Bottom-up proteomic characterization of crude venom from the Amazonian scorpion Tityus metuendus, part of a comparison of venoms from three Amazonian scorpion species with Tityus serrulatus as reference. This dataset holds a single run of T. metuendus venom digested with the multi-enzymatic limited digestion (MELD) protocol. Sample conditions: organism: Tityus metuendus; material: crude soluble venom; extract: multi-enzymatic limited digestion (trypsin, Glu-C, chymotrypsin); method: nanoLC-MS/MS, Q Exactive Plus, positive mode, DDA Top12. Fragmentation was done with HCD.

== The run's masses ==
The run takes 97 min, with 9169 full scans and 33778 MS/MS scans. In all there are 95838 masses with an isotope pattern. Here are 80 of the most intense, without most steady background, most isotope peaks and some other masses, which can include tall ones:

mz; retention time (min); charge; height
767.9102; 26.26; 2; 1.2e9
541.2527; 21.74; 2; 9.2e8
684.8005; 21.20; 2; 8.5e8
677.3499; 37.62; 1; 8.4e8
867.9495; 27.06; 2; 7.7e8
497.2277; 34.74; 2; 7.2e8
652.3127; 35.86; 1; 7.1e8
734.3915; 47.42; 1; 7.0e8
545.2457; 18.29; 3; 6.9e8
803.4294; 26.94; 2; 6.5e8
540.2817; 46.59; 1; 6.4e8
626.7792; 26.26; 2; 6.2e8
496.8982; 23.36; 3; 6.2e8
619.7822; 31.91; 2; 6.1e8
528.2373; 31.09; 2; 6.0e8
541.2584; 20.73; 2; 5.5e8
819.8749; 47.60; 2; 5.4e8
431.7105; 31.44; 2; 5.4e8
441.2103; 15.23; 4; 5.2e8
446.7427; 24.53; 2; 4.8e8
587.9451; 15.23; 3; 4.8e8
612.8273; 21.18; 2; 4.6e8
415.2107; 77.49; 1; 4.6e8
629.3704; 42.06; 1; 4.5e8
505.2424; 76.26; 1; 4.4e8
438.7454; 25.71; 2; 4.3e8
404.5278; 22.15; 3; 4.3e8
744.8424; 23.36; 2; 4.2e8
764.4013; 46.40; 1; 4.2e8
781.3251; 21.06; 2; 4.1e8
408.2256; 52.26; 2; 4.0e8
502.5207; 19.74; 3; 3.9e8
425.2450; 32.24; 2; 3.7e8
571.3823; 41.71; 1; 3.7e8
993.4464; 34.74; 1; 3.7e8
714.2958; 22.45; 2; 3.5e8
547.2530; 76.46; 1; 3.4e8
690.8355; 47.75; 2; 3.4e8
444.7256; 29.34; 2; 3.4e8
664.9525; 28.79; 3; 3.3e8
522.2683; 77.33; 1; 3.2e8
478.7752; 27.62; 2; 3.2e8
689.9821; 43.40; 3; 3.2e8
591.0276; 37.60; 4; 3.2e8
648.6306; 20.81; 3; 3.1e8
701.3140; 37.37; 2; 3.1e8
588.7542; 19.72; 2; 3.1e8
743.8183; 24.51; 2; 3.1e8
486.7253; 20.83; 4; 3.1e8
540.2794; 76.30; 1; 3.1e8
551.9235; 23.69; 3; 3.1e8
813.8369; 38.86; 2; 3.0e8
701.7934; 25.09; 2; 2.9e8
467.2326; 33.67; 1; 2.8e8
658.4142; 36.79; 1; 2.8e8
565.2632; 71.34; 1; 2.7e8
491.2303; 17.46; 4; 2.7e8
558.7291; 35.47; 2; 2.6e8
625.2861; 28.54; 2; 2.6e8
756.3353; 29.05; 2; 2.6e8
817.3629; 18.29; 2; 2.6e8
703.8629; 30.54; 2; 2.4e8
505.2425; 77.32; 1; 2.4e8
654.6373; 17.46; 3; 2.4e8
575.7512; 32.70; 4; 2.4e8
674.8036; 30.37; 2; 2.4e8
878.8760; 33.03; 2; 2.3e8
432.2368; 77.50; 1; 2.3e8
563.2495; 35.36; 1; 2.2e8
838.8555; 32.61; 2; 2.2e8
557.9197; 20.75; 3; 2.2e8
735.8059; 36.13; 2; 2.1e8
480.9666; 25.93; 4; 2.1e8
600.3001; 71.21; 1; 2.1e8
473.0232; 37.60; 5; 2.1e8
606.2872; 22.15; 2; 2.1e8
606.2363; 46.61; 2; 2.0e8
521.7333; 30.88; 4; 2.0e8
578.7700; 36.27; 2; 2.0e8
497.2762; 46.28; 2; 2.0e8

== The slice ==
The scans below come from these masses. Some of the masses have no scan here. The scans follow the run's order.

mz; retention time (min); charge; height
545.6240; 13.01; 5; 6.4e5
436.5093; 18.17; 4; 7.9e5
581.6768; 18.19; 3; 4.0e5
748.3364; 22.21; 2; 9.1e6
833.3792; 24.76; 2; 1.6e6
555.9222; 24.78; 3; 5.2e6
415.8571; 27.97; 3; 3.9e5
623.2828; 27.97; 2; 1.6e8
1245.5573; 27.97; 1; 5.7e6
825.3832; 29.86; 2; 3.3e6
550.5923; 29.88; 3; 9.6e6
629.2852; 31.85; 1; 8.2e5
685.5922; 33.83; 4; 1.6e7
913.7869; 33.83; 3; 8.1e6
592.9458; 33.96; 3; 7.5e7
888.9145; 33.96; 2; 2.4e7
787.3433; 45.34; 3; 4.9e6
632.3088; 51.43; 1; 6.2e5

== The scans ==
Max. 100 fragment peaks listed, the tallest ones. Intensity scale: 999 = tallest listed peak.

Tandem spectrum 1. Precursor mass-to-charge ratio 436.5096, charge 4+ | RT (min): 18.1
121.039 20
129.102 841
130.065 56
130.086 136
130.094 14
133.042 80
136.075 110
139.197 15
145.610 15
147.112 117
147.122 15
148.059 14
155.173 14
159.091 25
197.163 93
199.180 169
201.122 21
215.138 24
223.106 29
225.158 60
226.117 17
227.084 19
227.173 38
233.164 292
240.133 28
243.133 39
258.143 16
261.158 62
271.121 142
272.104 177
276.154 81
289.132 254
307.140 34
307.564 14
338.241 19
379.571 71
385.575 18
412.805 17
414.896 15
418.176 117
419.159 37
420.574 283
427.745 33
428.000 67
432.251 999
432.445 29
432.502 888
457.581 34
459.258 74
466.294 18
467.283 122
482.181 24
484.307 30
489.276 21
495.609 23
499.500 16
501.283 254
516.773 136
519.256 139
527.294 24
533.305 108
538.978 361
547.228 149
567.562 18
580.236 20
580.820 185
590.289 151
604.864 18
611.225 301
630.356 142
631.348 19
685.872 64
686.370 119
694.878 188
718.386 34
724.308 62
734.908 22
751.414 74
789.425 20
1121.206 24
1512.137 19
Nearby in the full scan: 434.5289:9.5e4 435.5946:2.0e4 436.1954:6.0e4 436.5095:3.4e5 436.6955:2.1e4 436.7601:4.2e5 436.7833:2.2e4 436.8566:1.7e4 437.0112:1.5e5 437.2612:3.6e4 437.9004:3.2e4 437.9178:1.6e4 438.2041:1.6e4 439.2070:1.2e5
Fragment ions:
129.102 → y1-H2O
130.086 → y1-NH3
147.112 → y1
159.091 → imm W
199.180 → internal-LI-CO
215.138 → internal-IE-CO
223.106 → y3-NH3²⁺
225.158 → b2-NH3
227.173 → internal-LI
240.133 → y6³⁺
243.133 → internal-IE
258.143 → y2-H2O
276.154 → y2
338.241 → b3-NH3
420.574 → y11³⁺
432.251 → precursor-NH3⁴⁺
432.502 → precursor-NH3⁴⁺+i
459.258 → y8²⁺
466.294 → b4-H2O
467.283 → b4-NH3
484.307 → b4
501.283 → y13³⁺
516.773 → y9²⁺
519.256 → y4
538.978 → y14³⁺
580.820 → y10²⁺
590.289 → y5
630.356 → y11²⁺
685.872 → y12-H2O²⁺
686.370 → y12-NH3²⁺
694.878 → y12²⁺
718.386 → y6
751.414 → y13²⁺
789.425 → y7
Leading candidate: KLIEVKDKAKAGWEK [very high]

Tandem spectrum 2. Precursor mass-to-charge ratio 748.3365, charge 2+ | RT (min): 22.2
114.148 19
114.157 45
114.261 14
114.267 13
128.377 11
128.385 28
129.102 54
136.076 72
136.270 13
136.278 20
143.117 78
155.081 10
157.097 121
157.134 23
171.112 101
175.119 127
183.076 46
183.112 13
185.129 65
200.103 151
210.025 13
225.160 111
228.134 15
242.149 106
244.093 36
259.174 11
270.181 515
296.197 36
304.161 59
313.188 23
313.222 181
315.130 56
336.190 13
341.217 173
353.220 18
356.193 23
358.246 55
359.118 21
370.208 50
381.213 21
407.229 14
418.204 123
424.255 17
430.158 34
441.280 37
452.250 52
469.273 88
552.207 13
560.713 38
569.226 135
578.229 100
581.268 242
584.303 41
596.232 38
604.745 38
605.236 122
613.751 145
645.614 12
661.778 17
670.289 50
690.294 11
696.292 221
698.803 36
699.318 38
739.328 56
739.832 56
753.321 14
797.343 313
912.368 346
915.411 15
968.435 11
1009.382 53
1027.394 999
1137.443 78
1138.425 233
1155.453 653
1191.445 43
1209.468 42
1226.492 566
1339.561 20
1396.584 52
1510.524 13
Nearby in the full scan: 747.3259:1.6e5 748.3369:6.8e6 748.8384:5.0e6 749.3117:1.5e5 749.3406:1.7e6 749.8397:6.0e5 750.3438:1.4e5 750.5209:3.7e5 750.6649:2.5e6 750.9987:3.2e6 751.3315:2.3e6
Fragment ions:
129.102 → a2
136.076 → imm Y
143.117 → internal-GL-CO
157.097 → b2
157.134 → internal-LA-CO
171.112 → internal-GL
175.119 → y1
185.129 → internal-LA
200.103 → internal-AQ
242.149 → internal-GLA
244.093 → internal-QD
270.181 → b3
304.161 → y2
313.188 → internal-LAQ
313.222 → a4
315.130 → internal-AQD
341.217 → b4
359.118 → internal-QDD
370.208 → internal-GLAQ
418.204 → y3
430.158 → internal-AQDD
441.280 → a5
452.250 → b5-NH3
469.273 → b5
569.226 → y9-H2O²⁺
578.229 → y9²⁺
581.268 → y4
584.303 → b6
604.745 → y10-H2O²⁺
605.236 → y10-NH3²⁺
613.751 → y10²⁺
661.778 → y11-NH3²⁺
670.289 → y11²⁺
690.294 → y12-NH3²⁺
696.292 → y5
698.803 → y12²⁺
739.328 → precursor-H2O²⁺
739.832 → precursor-NH3²⁺
797.343 → y6
912.368 → y7
915.411 → b9
1009.382 → y8-H2O
1027.394 → y8
1137.443 → y9-H2O
1138.425 → y9-NH3
1155.453 → y9
1209.468 → y10-NH3
1226.492 → y10
1339.561 → y11
1396.584 → y12
Leading candidate: VGLAQDDTDYNER [very high]

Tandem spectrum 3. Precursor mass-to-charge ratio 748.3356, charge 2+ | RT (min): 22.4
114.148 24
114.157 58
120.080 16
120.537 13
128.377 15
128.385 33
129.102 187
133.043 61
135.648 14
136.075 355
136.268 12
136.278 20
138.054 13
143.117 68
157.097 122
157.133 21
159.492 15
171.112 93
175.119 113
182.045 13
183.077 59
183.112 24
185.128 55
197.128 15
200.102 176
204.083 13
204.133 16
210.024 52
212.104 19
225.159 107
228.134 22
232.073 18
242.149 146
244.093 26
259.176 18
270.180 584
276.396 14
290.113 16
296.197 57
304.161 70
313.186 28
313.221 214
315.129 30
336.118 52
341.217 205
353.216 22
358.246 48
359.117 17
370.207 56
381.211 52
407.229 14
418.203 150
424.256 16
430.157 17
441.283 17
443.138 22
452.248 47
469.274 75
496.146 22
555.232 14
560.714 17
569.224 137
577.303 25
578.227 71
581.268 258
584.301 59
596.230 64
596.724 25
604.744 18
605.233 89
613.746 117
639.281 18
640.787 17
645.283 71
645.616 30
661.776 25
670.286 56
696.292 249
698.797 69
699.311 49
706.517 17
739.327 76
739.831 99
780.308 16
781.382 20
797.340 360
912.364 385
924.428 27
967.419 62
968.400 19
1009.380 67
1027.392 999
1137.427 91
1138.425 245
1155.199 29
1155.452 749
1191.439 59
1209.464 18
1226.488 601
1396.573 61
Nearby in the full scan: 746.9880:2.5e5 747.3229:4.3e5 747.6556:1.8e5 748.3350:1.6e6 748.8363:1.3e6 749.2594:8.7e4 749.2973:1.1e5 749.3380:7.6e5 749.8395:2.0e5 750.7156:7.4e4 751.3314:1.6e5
Same precursor as scan 2 and at about the same time. Shared peaks include that scan's y7, y8, y9, y9²⁺, y10, y10²⁺, y11²⁺ and y12²⁺.
Fragment ions:
129.102 → a2
136.075 → imm Y
143.117 → internal-GL-CO
157.097 → b2
157.133 → internal-LA-CO
171.112 → internal-GL
175.119 → y1
185.128 → internal-LA
200.102 → internal-AQ
242.149 → internal-GLA
244.093 → internal-QD
270.180 → b3
304.161 → y2
313.186 → internal-LAQ
313.221 → a4
315.129 → internal-AQD
341.217 → b4
359.117 → internal-QDD
370.207 → internal-GLAQ
418.203 → y3
430.157 → internal-AQDD
441.283 → a5
452.248 → b5-NH3
469.274 → b5
569.224 → y9-H2O²⁺
578.227 → y9²⁺
581.268 → y4
584.301 → b6
604.744 → y10-H2O²⁺
605.233 → y10-NH3²⁺
613.746 → y10²⁺
661.776 → y11-NH3²⁺
670.286 → y11²⁺
696.292 → y5
698.797 → y12²⁺
739.327 → precursor-H2O²⁺
739.831 → precursor-H2O²⁺+i
780.308 → y6-NH3
797.340 → y6
912.364 → y7
1009.380 → y8-H2O
1027.392 → y8
1138.425 → y9-NH3
1155.452 → y9
1209.464 → y10-NH3
1226.488 → y10
Leading candidate: VGLAQDDTDYNER [very high]

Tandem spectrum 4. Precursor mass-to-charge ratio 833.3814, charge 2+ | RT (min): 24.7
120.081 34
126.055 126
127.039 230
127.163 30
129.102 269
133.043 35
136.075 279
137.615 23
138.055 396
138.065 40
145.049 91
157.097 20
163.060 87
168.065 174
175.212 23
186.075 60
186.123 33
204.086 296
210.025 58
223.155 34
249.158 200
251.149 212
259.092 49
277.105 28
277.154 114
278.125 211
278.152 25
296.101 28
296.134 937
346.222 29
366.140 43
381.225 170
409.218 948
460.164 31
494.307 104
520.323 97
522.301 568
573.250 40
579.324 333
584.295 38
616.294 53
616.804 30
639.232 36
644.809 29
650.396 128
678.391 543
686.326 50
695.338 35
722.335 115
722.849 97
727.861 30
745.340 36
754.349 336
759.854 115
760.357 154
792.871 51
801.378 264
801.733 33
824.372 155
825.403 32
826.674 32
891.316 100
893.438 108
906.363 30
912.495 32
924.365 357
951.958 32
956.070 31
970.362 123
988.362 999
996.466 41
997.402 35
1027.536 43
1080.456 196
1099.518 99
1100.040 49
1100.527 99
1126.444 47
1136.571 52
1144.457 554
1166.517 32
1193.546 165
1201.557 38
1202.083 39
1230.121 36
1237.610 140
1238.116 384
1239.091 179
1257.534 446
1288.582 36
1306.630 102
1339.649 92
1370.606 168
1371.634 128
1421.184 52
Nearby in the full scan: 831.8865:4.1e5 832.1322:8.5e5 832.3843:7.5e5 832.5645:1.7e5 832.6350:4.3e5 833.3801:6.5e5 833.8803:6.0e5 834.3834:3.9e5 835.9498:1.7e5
Fragment ions:
129.102 → internal-GV-CO
157.097 → internal-GV
223.155 → internal-HL-CO
251.149 → internal-HL
259.092 → y2-H2O
277.105 → y2
278.125 → b3-H2O
296.134 → b3
381.225 → a4
409.218 → b4
494.307 → a5
522.301 → b5
579.324 → b6
616.294 → b12²⁺
639.232 → y6
644.809 → b13²⁺
650.396 → a7
678.391 → b7
686.326 → b14-H2O²⁺
695.338 → b14²⁺
745.340 → y14-H2O²⁺
754.349 → y14²⁺
759.854 → b15²⁺
760.357 → b15²⁺+i
801.378 → precursor-CH4SO²⁺
824.372 → precursor-H2O²⁺
891.316 → y8
912.495 → b9
924.365 → y9-CH4SO
970.362 → y9-H2O
988.362 → y9
1027.536 → b10
1080.456 → y11-CH4SO
1126.444 → y11-H2O
1144.457 → y11
1193.546 → y12-CH4SO
1257.534 → y12
1306.630 → y13-CH4SO
1370.606 → y13
1371.634 → b14-H2O
Leading candidate: SAHLLGVPHDGM[Oxidation]GTEE [very high]

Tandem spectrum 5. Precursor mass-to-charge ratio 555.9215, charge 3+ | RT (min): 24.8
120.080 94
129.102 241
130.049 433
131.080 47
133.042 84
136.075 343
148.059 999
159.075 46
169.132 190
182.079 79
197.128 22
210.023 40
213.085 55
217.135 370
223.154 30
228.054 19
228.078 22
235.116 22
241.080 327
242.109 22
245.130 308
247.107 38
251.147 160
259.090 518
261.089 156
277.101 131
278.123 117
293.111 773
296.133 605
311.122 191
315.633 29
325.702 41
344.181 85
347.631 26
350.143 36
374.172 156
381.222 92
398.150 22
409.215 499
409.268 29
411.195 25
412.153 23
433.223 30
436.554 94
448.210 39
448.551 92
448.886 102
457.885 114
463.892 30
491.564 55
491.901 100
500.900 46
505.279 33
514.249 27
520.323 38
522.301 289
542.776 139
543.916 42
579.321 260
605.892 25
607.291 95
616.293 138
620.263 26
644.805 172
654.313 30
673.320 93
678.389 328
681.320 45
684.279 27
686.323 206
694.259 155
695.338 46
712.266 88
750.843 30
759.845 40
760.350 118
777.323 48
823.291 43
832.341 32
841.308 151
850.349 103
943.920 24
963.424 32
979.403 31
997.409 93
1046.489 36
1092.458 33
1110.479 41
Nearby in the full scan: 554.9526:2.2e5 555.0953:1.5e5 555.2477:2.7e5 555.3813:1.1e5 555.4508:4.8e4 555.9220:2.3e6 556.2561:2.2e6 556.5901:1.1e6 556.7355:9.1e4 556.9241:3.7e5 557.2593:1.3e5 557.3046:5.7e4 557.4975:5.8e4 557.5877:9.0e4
Same neutral mass as scan 4, at another charge and at about the same time. The peaks in common include scan 4's b4, b5, b6, b7, b12²⁺, b13²⁺, b15²⁺ and y2.
Fragment ions:
130.049 → y1-H2O
131.080 → a2
148.059 → y1
159.075 → b2
169.132 → internal-VP-CO
197.128 → internal-VP
223.154 → internal-HL-CO
235.116 → internal-PH
251.147 → internal-HL
259.090 → y2-H2O
277.101 → y2
278.123 → b3-H2O
296.133 → b3
350.143 → internal-PHD
381.222 → a4
409.215 → b4
522.301 → b5
542.776 → b11²⁺
579.321 → b6
607.291 → b12-H2O²⁺
616.293 → b12²⁺
620.263 → y12-H2O²⁺
644.805 → b13²⁺
678.389 → b7
686.323 → b14-H2O²⁺
750.843 → b15-H2O²⁺
759.845 → b15²⁺
Leading candidate: SAHLLGVPHDGM[Oxidation]GTEE [very high]

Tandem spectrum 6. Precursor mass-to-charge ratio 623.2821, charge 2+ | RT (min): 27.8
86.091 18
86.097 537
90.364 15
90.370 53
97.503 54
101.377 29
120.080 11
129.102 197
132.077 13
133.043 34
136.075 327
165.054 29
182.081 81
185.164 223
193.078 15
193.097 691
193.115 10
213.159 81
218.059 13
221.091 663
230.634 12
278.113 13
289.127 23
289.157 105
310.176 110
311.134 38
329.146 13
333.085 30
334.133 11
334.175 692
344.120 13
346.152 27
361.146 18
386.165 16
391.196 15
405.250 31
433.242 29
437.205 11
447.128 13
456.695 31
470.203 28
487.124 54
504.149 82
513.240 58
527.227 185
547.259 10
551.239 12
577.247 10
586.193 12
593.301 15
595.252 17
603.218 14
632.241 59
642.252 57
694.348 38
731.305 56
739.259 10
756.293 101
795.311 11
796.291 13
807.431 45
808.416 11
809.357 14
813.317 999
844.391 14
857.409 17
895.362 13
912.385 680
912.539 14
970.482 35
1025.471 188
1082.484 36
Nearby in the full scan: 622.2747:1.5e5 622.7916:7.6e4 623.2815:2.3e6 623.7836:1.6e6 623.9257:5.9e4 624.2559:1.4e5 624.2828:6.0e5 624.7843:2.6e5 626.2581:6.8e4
Fragment ions:
86.097 → imm L/I
136.075 → imm Y
185.164 → internal-LV-CO
193.097 → a2
213.159 → internal-LV
221.091 → b2
334.175 → b3
344.120 → internal-GNDG
386.165 → internal-VGND
405.250 → a4
433.242 → b4
456.695 → y9²⁺
470.203 → y4
513.240 → y10²⁺
527.227 → y5
577.247 → b11-NH3²⁺
642.252 → y6
756.293 → y7
795.311 → y8-H2O
796.291 → y8-NH3
813.317 → y8
895.362 → y9-NH3
912.385 → y9
1025.471 → y10
Leading candidate: GYLVGNDGCKYG [very high]

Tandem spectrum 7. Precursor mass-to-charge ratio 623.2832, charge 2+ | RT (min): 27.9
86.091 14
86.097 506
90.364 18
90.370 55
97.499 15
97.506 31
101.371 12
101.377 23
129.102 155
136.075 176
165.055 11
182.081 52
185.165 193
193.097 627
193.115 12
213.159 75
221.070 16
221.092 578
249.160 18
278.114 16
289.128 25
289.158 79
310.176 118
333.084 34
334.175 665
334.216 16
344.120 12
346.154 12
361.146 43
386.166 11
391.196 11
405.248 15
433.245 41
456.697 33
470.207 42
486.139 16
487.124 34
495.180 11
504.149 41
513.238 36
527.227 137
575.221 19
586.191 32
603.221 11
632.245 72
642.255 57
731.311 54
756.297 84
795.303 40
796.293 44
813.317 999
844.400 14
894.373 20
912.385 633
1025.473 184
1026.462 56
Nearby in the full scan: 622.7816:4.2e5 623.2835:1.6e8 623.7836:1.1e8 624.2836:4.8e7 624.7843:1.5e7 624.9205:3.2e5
Same precursor as scan 6 and at about the same time. The peaks in common include scan 6's y5, y6, y7, y8, y9, y9²⁺, y10 and y10²⁺.
Fragment ions:
86.097 → imm L/I
136.075 → imm Y
185.165 → internal-LV-CO
193.097 → a2
213.159 → internal-LV
221.092 → b2
334.175 → b3
344.120 → internal-GNDG
386.166 → internal-VGND
405.248 → a4
433.245 → b4
456.697 → y9²⁺
470.207 → y4
513.238 → y10²⁺
527.227 → y5
642.255 → y6
756.297 → y7
795.303 → y8-H2O
796.293 → y8-NH3
813.317 → y8
894.373 → y9-H2O
912.385 → y9
1025.473 → y10
Leading candidate: GYLVGNDGCKYG [very high]

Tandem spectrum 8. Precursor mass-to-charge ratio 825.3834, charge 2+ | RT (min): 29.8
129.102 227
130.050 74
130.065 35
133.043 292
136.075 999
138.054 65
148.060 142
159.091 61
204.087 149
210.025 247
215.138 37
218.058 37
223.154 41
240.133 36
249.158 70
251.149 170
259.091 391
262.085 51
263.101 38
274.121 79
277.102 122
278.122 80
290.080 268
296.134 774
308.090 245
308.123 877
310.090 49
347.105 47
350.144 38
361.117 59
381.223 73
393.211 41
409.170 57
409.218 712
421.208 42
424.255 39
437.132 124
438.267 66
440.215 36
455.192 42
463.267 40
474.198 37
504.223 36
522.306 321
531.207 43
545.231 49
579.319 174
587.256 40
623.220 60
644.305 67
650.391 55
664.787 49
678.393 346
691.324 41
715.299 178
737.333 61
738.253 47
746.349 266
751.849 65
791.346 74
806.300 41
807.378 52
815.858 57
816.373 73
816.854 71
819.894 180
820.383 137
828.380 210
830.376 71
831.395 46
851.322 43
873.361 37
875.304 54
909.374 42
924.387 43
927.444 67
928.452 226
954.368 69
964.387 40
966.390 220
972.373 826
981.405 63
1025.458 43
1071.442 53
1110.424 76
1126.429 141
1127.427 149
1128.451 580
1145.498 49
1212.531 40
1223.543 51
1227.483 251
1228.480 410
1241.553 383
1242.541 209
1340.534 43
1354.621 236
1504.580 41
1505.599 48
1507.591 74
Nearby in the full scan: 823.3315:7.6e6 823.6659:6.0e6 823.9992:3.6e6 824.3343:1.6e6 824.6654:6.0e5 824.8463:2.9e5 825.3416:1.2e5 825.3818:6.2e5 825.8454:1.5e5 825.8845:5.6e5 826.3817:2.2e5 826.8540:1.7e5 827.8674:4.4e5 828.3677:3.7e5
Compared with scan 5, this peptide measures about 15.99 Da lighter. Recurring here: that scan's b3, b4, b5, b6, b7, y1 and y2. Shifted by that mass, divided by the ion's charge: that scan's b15²⁺ to 751.849.
Fragment ions:
130.050 → y1-H2O
148.060 → y1
223.154 → internal-HL-CO
251.149 → internal-HL
259.091 → y2-H2O
277.102 → y2
278.122 → b3-H2O
296.134 → b3
350.144 → internal-PHD
361.117 → internal-DGMG
381.223 → a4
409.218 → b4
522.306 → b5
579.319 → b6
650.391 → a7
678.393 → b7
737.333 → y14-H2O²⁺
738.253 → y7
746.349 → y14²⁺
751.849 → b15²⁺
816.373 → precursor-H2O²⁺
816.854 → precursor-NH3²⁺
875.304 → y8
954.368 → y9-H2O
972.373 → y9
1071.442 → y10
1128.451 → y11
1223.543 → y12-H2O
1241.553 → y12
1354.621 → y13
Leading candidate: SAHLLGVPHDGMGTEE [very high]

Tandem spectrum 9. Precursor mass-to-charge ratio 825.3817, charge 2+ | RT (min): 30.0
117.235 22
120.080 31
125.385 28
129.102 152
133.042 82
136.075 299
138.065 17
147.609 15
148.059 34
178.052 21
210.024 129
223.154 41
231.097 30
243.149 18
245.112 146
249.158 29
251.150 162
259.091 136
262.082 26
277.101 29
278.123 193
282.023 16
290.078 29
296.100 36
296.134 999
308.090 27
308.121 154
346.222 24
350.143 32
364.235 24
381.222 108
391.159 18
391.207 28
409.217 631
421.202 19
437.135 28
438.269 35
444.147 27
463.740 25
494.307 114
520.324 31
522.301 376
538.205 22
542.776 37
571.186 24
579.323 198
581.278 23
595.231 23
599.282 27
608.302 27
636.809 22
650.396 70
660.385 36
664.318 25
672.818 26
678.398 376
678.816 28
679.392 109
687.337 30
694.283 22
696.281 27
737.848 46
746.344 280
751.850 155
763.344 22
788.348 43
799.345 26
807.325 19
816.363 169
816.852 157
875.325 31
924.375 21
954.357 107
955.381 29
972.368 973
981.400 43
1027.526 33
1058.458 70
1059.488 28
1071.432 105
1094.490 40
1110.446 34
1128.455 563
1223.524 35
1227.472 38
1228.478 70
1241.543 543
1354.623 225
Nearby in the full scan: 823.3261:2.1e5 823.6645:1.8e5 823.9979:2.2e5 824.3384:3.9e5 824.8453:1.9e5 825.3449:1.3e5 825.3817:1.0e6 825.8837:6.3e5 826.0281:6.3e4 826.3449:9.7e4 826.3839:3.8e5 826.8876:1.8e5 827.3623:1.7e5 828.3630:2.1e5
Same precursor as scan 8 and at about the same time. The peaks in common include scan 8's y1, y2, y9, y10, y11, y12, y13 and y14²⁺.
Fragment ions:
148.059 → y1
223.154 → internal-HL-CO
231.097 → internal-TE
251.150 → internal-HL
259.091 → y2-H2O
277.101 → y2
278.123 → b3-H2O
296.134 → b3
350.143 → internal-PHD
364.235 → internal-HLL
381.222 → a4
391.207 → b4-H2O
409.217 → b4
494.307 → a5
522.301 → b5
538.205 → internal-PHDGM
542.776 → b11²⁺
579.323 → b6
595.231 → internal-PHDGMG
608.302 → b12²⁺
636.809 → b13²⁺
660.385 → b7-H2O
687.337 → b14²⁺
746.344 → y14²⁺
751.850 → b15²⁺
954.357 → y9-H2O
972.368 → y9
1027.526 → b10
1071.432 → y10
1110.446 → y11-H2O
1128.455 → y11
1223.524 → y12-H2O
1241.543 → y12
1354.623 → y13
Leading candidate: SAHLLGVPHDGMGTEE [very high]

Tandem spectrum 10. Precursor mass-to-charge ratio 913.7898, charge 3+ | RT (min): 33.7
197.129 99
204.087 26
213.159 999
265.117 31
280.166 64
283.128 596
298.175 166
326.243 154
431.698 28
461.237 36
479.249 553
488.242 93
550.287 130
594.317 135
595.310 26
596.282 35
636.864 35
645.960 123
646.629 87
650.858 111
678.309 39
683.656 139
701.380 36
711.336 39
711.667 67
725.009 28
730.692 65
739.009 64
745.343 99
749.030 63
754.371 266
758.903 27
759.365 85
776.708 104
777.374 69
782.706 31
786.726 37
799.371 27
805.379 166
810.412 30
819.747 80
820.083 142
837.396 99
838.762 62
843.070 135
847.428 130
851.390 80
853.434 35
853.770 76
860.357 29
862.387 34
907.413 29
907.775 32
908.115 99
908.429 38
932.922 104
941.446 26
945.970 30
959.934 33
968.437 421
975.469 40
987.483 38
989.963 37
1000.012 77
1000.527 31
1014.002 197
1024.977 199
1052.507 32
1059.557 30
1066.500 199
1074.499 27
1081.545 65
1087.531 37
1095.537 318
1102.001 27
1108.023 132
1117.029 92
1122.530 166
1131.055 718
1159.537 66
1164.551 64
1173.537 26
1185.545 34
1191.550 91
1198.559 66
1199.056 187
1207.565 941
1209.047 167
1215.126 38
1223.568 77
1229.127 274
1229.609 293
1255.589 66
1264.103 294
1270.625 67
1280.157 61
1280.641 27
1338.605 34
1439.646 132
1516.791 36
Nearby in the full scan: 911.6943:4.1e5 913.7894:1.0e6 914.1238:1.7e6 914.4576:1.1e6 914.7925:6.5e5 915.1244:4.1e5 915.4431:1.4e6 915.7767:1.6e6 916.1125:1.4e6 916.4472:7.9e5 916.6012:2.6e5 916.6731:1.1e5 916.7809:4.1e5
Fragment ions:
197.129 → internal-PV
213.159 → b2
265.117 → y2-H2O
280.166 → internal-PVT-H2O
283.128 → y2
298.175 → internal-PVT
326.243 → b3
461.237 → y4-H2O
479.249 → y4
550.287 → y5
594.317 → b10²⁺
650.858 → b11²⁺
701.380 → b12²⁺
758.903 → b13²⁺
805.379 → y21³⁺
843.070 → y22³⁺
907.413 → y8
907.775 → precursor-H2O³⁺
908.115 → precursor-NH3³⁺
987.483 → y17²⁺
1014.002 → b18²⁺
1059.557 → b9
1095.537 → b19²⁺
1102.001 → y19²⁺
1122.530 → y10
1131.055 → b20²⁺
1198.559 → y21-H2O²⁺
1199.056 → y21-NH3²⁺
1207.565 → y21²⁺
1223.568 → y11
1229.127 → b22²⁺
1255.589 → y22-NH3²⁺
1264.103 → y22²⁺
1270.625 → b23-H2O²⁺
1338.605 → y12
1439.646 → y13
1516.791 → b13
Leading candidate: VILPNNDRHQITDTTNGHYAPVTY [very high]

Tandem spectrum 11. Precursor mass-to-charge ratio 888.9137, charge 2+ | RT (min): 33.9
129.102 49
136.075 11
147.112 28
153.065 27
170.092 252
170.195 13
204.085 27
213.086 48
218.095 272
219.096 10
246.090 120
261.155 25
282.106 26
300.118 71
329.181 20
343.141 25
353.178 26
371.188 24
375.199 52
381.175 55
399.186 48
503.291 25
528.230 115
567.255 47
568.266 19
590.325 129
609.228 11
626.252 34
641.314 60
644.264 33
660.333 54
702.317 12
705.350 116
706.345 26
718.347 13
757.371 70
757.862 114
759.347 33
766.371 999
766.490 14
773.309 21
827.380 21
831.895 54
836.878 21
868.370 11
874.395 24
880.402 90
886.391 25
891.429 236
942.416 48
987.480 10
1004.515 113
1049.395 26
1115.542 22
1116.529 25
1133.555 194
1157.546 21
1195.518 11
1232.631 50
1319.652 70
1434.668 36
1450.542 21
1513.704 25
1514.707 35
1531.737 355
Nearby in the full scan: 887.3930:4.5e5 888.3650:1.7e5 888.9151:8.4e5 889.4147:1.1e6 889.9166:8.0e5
Fragment ions:
129.102 → y1-H2O
147.112 → y1
213.086 → internal-PD
218.095 → a2
219.096 → a2+i
246.090 → b2
261.155 → y2
282.106 → internal-PDS-H2O
300.118 → internal-PDS
343.141 → b3
375.199 → y3
399.186 → internal-PDSV
503.291 → y4
528.230 → internal-PDSVE
590.325 → y5
626.252 → b6-H2O
641.314 → internal-PDSVEI
644.264 → b6
660.333 → y11²⁺
705.350 → y6
757.371 → y13-H2O²⁺
757.862 → y13-NH3²⁺
766.371 → y13²⁺
773.309 → b7
831.895 → y14²⁺
874.395 → y7-NH3
880.402 → precursor-NH3²⁺
886.391 → b8
891.429 → y7
987.480 → y8-NH3
1004.515 → y8
1115.542 → y9-H2O
1116.529 → y9-NH3
1133.555 → y9
1232.631 → y10
1319.652 → y11
1434.668 → y12
1513.704 → y13-H2O
1514.707 → y13-NH3
1531.737 → y13
Leading candidate: NMPDSVEIWDSKNNK [very high]

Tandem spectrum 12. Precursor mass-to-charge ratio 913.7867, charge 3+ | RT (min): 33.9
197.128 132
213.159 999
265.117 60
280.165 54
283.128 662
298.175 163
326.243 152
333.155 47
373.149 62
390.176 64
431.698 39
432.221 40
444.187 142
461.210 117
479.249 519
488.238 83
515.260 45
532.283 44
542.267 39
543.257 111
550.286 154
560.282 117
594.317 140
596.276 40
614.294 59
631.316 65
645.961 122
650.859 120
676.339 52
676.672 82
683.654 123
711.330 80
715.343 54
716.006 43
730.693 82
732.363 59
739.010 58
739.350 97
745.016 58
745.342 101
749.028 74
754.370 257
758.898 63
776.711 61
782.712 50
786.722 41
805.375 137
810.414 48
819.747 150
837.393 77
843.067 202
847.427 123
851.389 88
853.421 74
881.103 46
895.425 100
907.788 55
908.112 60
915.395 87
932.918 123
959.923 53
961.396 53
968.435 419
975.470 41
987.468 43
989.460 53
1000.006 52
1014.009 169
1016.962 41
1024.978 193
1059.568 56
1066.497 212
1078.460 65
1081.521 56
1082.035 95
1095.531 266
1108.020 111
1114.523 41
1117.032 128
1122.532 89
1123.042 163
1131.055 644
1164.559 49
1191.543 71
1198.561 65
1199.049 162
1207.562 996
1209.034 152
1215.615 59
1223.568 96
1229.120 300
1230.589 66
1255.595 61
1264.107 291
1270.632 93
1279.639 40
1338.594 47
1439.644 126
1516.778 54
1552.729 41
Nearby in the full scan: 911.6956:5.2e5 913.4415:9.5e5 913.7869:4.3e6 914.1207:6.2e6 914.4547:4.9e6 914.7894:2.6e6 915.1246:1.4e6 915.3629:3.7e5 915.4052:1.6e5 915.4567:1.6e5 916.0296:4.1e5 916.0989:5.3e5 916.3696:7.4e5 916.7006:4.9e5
Same precursor as scan 10 and at about the same time. Shared peaks include scan 10's y11, y12, y13, y17²⁺, y21²⁺, y21³⁺, y22²⁺ and y22³⁺.
Fragment ions:
197.128 → internal-PV
213.159 → b2
265.117 → y2-H2O
280.165 → internal-PVT-H2O
283.128 → y2
298.175 → internal-PVT
326.243 → b3
479.249 → y4
550.286 → y5
594.317 → b10²⁺
650.859 → b11²⁺
758.898 → b13²⁺
805.375 → y21³⁺
843.067 → y22³⁺
907.788 → precursor-H2O³⁺
908.112 → precursor-NH3³⁺
987.468 → y17²⁺
1014.009 → b18²⁺
1059.568 → b9
1095.531 → b19²⁺
1131.055 → b20²⁺
1198.561 → y21-H2O²⁺
1199.049 → y21-NH3²⁺
1207.562 → y21²⁺
1223.568 → y11
1229.120 → b22²⁺
1255.595 → y22-NH3²⁺
1264.107 → y22²⁺
1270.632 → b23-H2O²⁺
1279.639 → b23²⁺
1338.594 → y12
1439.644 → y13
1516.778 → b13
1552.729 → y14
Leading candidate: VILPNNDRHQITDTTNGHYAPVTY [very high]

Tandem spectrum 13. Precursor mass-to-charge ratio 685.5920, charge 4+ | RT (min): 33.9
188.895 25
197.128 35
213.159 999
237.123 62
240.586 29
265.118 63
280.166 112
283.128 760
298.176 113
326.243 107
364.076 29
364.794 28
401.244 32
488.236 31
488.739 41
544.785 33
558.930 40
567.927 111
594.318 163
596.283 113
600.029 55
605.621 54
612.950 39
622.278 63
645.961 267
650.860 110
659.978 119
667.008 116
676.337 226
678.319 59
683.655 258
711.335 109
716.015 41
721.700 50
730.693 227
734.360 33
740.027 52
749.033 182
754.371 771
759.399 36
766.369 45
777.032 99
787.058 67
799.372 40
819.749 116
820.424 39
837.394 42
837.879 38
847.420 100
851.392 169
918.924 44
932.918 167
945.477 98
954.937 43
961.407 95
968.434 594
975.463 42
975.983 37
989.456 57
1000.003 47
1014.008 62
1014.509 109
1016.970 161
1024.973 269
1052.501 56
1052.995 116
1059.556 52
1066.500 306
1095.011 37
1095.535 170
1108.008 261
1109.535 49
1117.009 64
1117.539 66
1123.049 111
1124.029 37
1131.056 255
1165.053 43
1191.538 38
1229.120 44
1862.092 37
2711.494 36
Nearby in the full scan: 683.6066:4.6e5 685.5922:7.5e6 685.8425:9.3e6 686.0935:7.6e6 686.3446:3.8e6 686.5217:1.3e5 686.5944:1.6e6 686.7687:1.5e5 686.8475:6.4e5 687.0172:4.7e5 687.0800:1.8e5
The same neutral mass as scan 12, in a different charge state and at about the same time. Recurring here: that scan's b9, b10²⁺, b11²⁺, b18²⁺, b19²⁺, b20²⁺, b22²⁺ and y2.
Fragment ions:
197.128 → internal-PV
213.159 → b2
265.118 → y2-H2O
280.166 → internal-PVT-H2O
283.128 → y2
298.176 → internal-PVT
326.243 → b3
594.318 → b10²⁺
650.860 → b11²⁺
676.337 → b18³⁺
730.693 → b19³⁺
754.371 → b20³⁺
819.749 → b22³⁺
945.477 → b17²⁺
1014.008 → b18²⁺
1014.509 → b18²⁺+i
1059.556 → b9
1095.535 → b19²⁺
1131.056 → b20²⁺
1229.120 → b22²⁺
Leading candidate: VILPNNDRHQITDTTNGHYAPVTY [high]

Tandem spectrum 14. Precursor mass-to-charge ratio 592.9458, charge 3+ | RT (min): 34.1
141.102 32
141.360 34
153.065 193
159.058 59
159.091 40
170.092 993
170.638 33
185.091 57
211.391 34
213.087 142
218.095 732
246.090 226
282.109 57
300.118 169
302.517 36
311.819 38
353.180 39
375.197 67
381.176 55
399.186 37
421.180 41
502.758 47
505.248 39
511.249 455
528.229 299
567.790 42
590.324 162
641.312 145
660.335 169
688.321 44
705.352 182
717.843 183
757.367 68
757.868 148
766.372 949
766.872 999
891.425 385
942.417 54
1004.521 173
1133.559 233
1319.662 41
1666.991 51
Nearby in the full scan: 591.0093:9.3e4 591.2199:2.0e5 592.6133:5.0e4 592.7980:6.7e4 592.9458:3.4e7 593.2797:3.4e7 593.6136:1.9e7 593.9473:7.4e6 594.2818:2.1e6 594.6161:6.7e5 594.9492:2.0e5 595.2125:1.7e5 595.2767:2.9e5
Same neutral mass as scan 11, in a different charge state and at about the same time. The peaks in common include scan 11's y5, y6, y7, y8, y9, y11, y11²⁺ and y13²⁺.
Fragment ions:
159.091 → imm W
185.091 → internal-PD-CO
213.087 → internal-PD
218.095 → a2
246.090 → b2
282.109 → internal-PDS-H2O
300.118 → internal-PDS
353.180 → y6²⁺
375.197 → y3
399.186 → internal-PDSV
502.758 → y8²⁺
511.249 → y13³⁺
528.229 → internal-PDSVE
590.324 → y5
641.312 → internal-PDSVEI
660.335 → y11²⁺
688.321 → y6-NH3
705.352 → y6
717.843 → y12²⁺
757.367 → y13-H2O²⁺
757.868 → y13-NH3²⁺
766.372 → y13²⁺
766.872 → y13²⁺+i
891.425 → y7
1004.521 → y8
1133.559 → y9
1319.662 → y11
Leading candidate: NMPDSVEIWDSKNNK [very high]

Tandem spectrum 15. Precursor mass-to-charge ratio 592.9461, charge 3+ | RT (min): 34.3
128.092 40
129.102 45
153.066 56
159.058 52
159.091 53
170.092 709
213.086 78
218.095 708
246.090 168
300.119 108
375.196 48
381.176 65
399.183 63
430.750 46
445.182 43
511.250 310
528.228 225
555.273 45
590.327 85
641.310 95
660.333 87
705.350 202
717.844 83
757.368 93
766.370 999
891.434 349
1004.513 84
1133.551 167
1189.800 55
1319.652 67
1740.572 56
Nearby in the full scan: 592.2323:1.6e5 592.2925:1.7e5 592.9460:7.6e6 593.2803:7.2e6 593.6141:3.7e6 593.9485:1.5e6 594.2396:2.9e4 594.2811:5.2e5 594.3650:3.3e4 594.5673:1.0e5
Same precursor as scan 14 and at about the same time. Shared peaks include that scan's y7, y8, y9, y11, y11²⁺, y12²⁺, y13²⁺ and y13³⁺.
Fragment ions:
129.102 → y1-H2O
159.091 → imm W
213.086 → internal-PD
218.095 → a2
246.090 → b2
300.119 → internal-PDS
375.196 → y3
399.183 → internal-PDSV
511.250 → y13³⁺
528.228 → internal-PDSVE
590.327 → y5
641.310 → internal-PDSVEI
660.333 → y11²⁺
705.350 → y6
717.844 → y12²⁺
757.368 → y13-H2O²⁺
766.370 → y13²⁺
891.434 → y7
1004.513 → y8
1133.551 → y9
1319.652 → y11
Leading candidate: NMPDSVEIWDSKNNK [very high]

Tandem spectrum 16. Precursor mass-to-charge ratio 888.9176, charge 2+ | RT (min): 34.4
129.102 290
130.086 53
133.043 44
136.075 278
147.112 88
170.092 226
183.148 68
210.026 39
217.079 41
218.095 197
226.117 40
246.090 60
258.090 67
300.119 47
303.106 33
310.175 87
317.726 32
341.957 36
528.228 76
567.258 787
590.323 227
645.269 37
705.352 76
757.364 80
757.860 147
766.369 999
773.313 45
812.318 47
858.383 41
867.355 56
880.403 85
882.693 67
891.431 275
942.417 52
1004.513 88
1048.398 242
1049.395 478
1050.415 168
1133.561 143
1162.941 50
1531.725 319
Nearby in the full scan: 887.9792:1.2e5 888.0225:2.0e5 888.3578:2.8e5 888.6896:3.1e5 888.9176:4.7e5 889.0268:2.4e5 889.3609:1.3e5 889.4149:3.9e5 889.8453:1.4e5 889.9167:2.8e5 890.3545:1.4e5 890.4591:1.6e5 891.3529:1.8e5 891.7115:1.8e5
The same neutral mass as scan 15, in a different charge state and at about the same time. Shared peaks include that scan's b2, y5, y6, y7, y8, y9 and y13²⁺.
Fragment ions:
129.102 → y1-H2O
130.086 → y1-NH3
147.112 → y1
218.095 → a2
246.090 → b2
300.119 → internal-PDS
528.228 → internal-PDSVE
590.323 → y5
705.352 → y6
757.364 → y13-H2O²⁺
757.860 → y13-NH3²⁺
766.369 → y13²⁺
773.313 → b7
880.403 → precursor-NH3²⁺
891.431 → y7
1004.513 → y8
1133.561 → y9
1531.725 → y13
Leading candidate: NMPDSVEIWDSKNNK [very high]

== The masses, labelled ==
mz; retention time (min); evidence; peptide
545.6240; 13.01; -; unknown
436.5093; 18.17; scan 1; KLIEVKDKAKAGWEK
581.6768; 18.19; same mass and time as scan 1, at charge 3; KLIEVKDKAKAGWEK
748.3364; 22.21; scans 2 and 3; VGLAQDDTDYNER
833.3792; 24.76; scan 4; SAHLLGVPHDGM[Oxidation]GTEE
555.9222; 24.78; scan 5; SAHLLGVPHDGM[Oxidation]GTEE
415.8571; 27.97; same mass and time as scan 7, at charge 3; GYLVGNDGCKYG
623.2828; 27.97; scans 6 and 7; GYLVGNDGCKYG
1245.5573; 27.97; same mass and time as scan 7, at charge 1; GYLVGNDGCKYG
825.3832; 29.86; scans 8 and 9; SAHLLGVPHDGMGTEE
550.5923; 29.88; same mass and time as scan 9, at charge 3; SAHLLGVPHDGMGTEE
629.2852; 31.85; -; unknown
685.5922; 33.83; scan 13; VILPNNDRHQITDTTNGHYAPVTY
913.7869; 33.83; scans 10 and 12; VILPNNDRHQITDTTNGHYAPVTY
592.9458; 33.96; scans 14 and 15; NMPDSVEIWDSKNNK
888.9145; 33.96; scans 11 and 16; NMPDSVEIWDSKNNK
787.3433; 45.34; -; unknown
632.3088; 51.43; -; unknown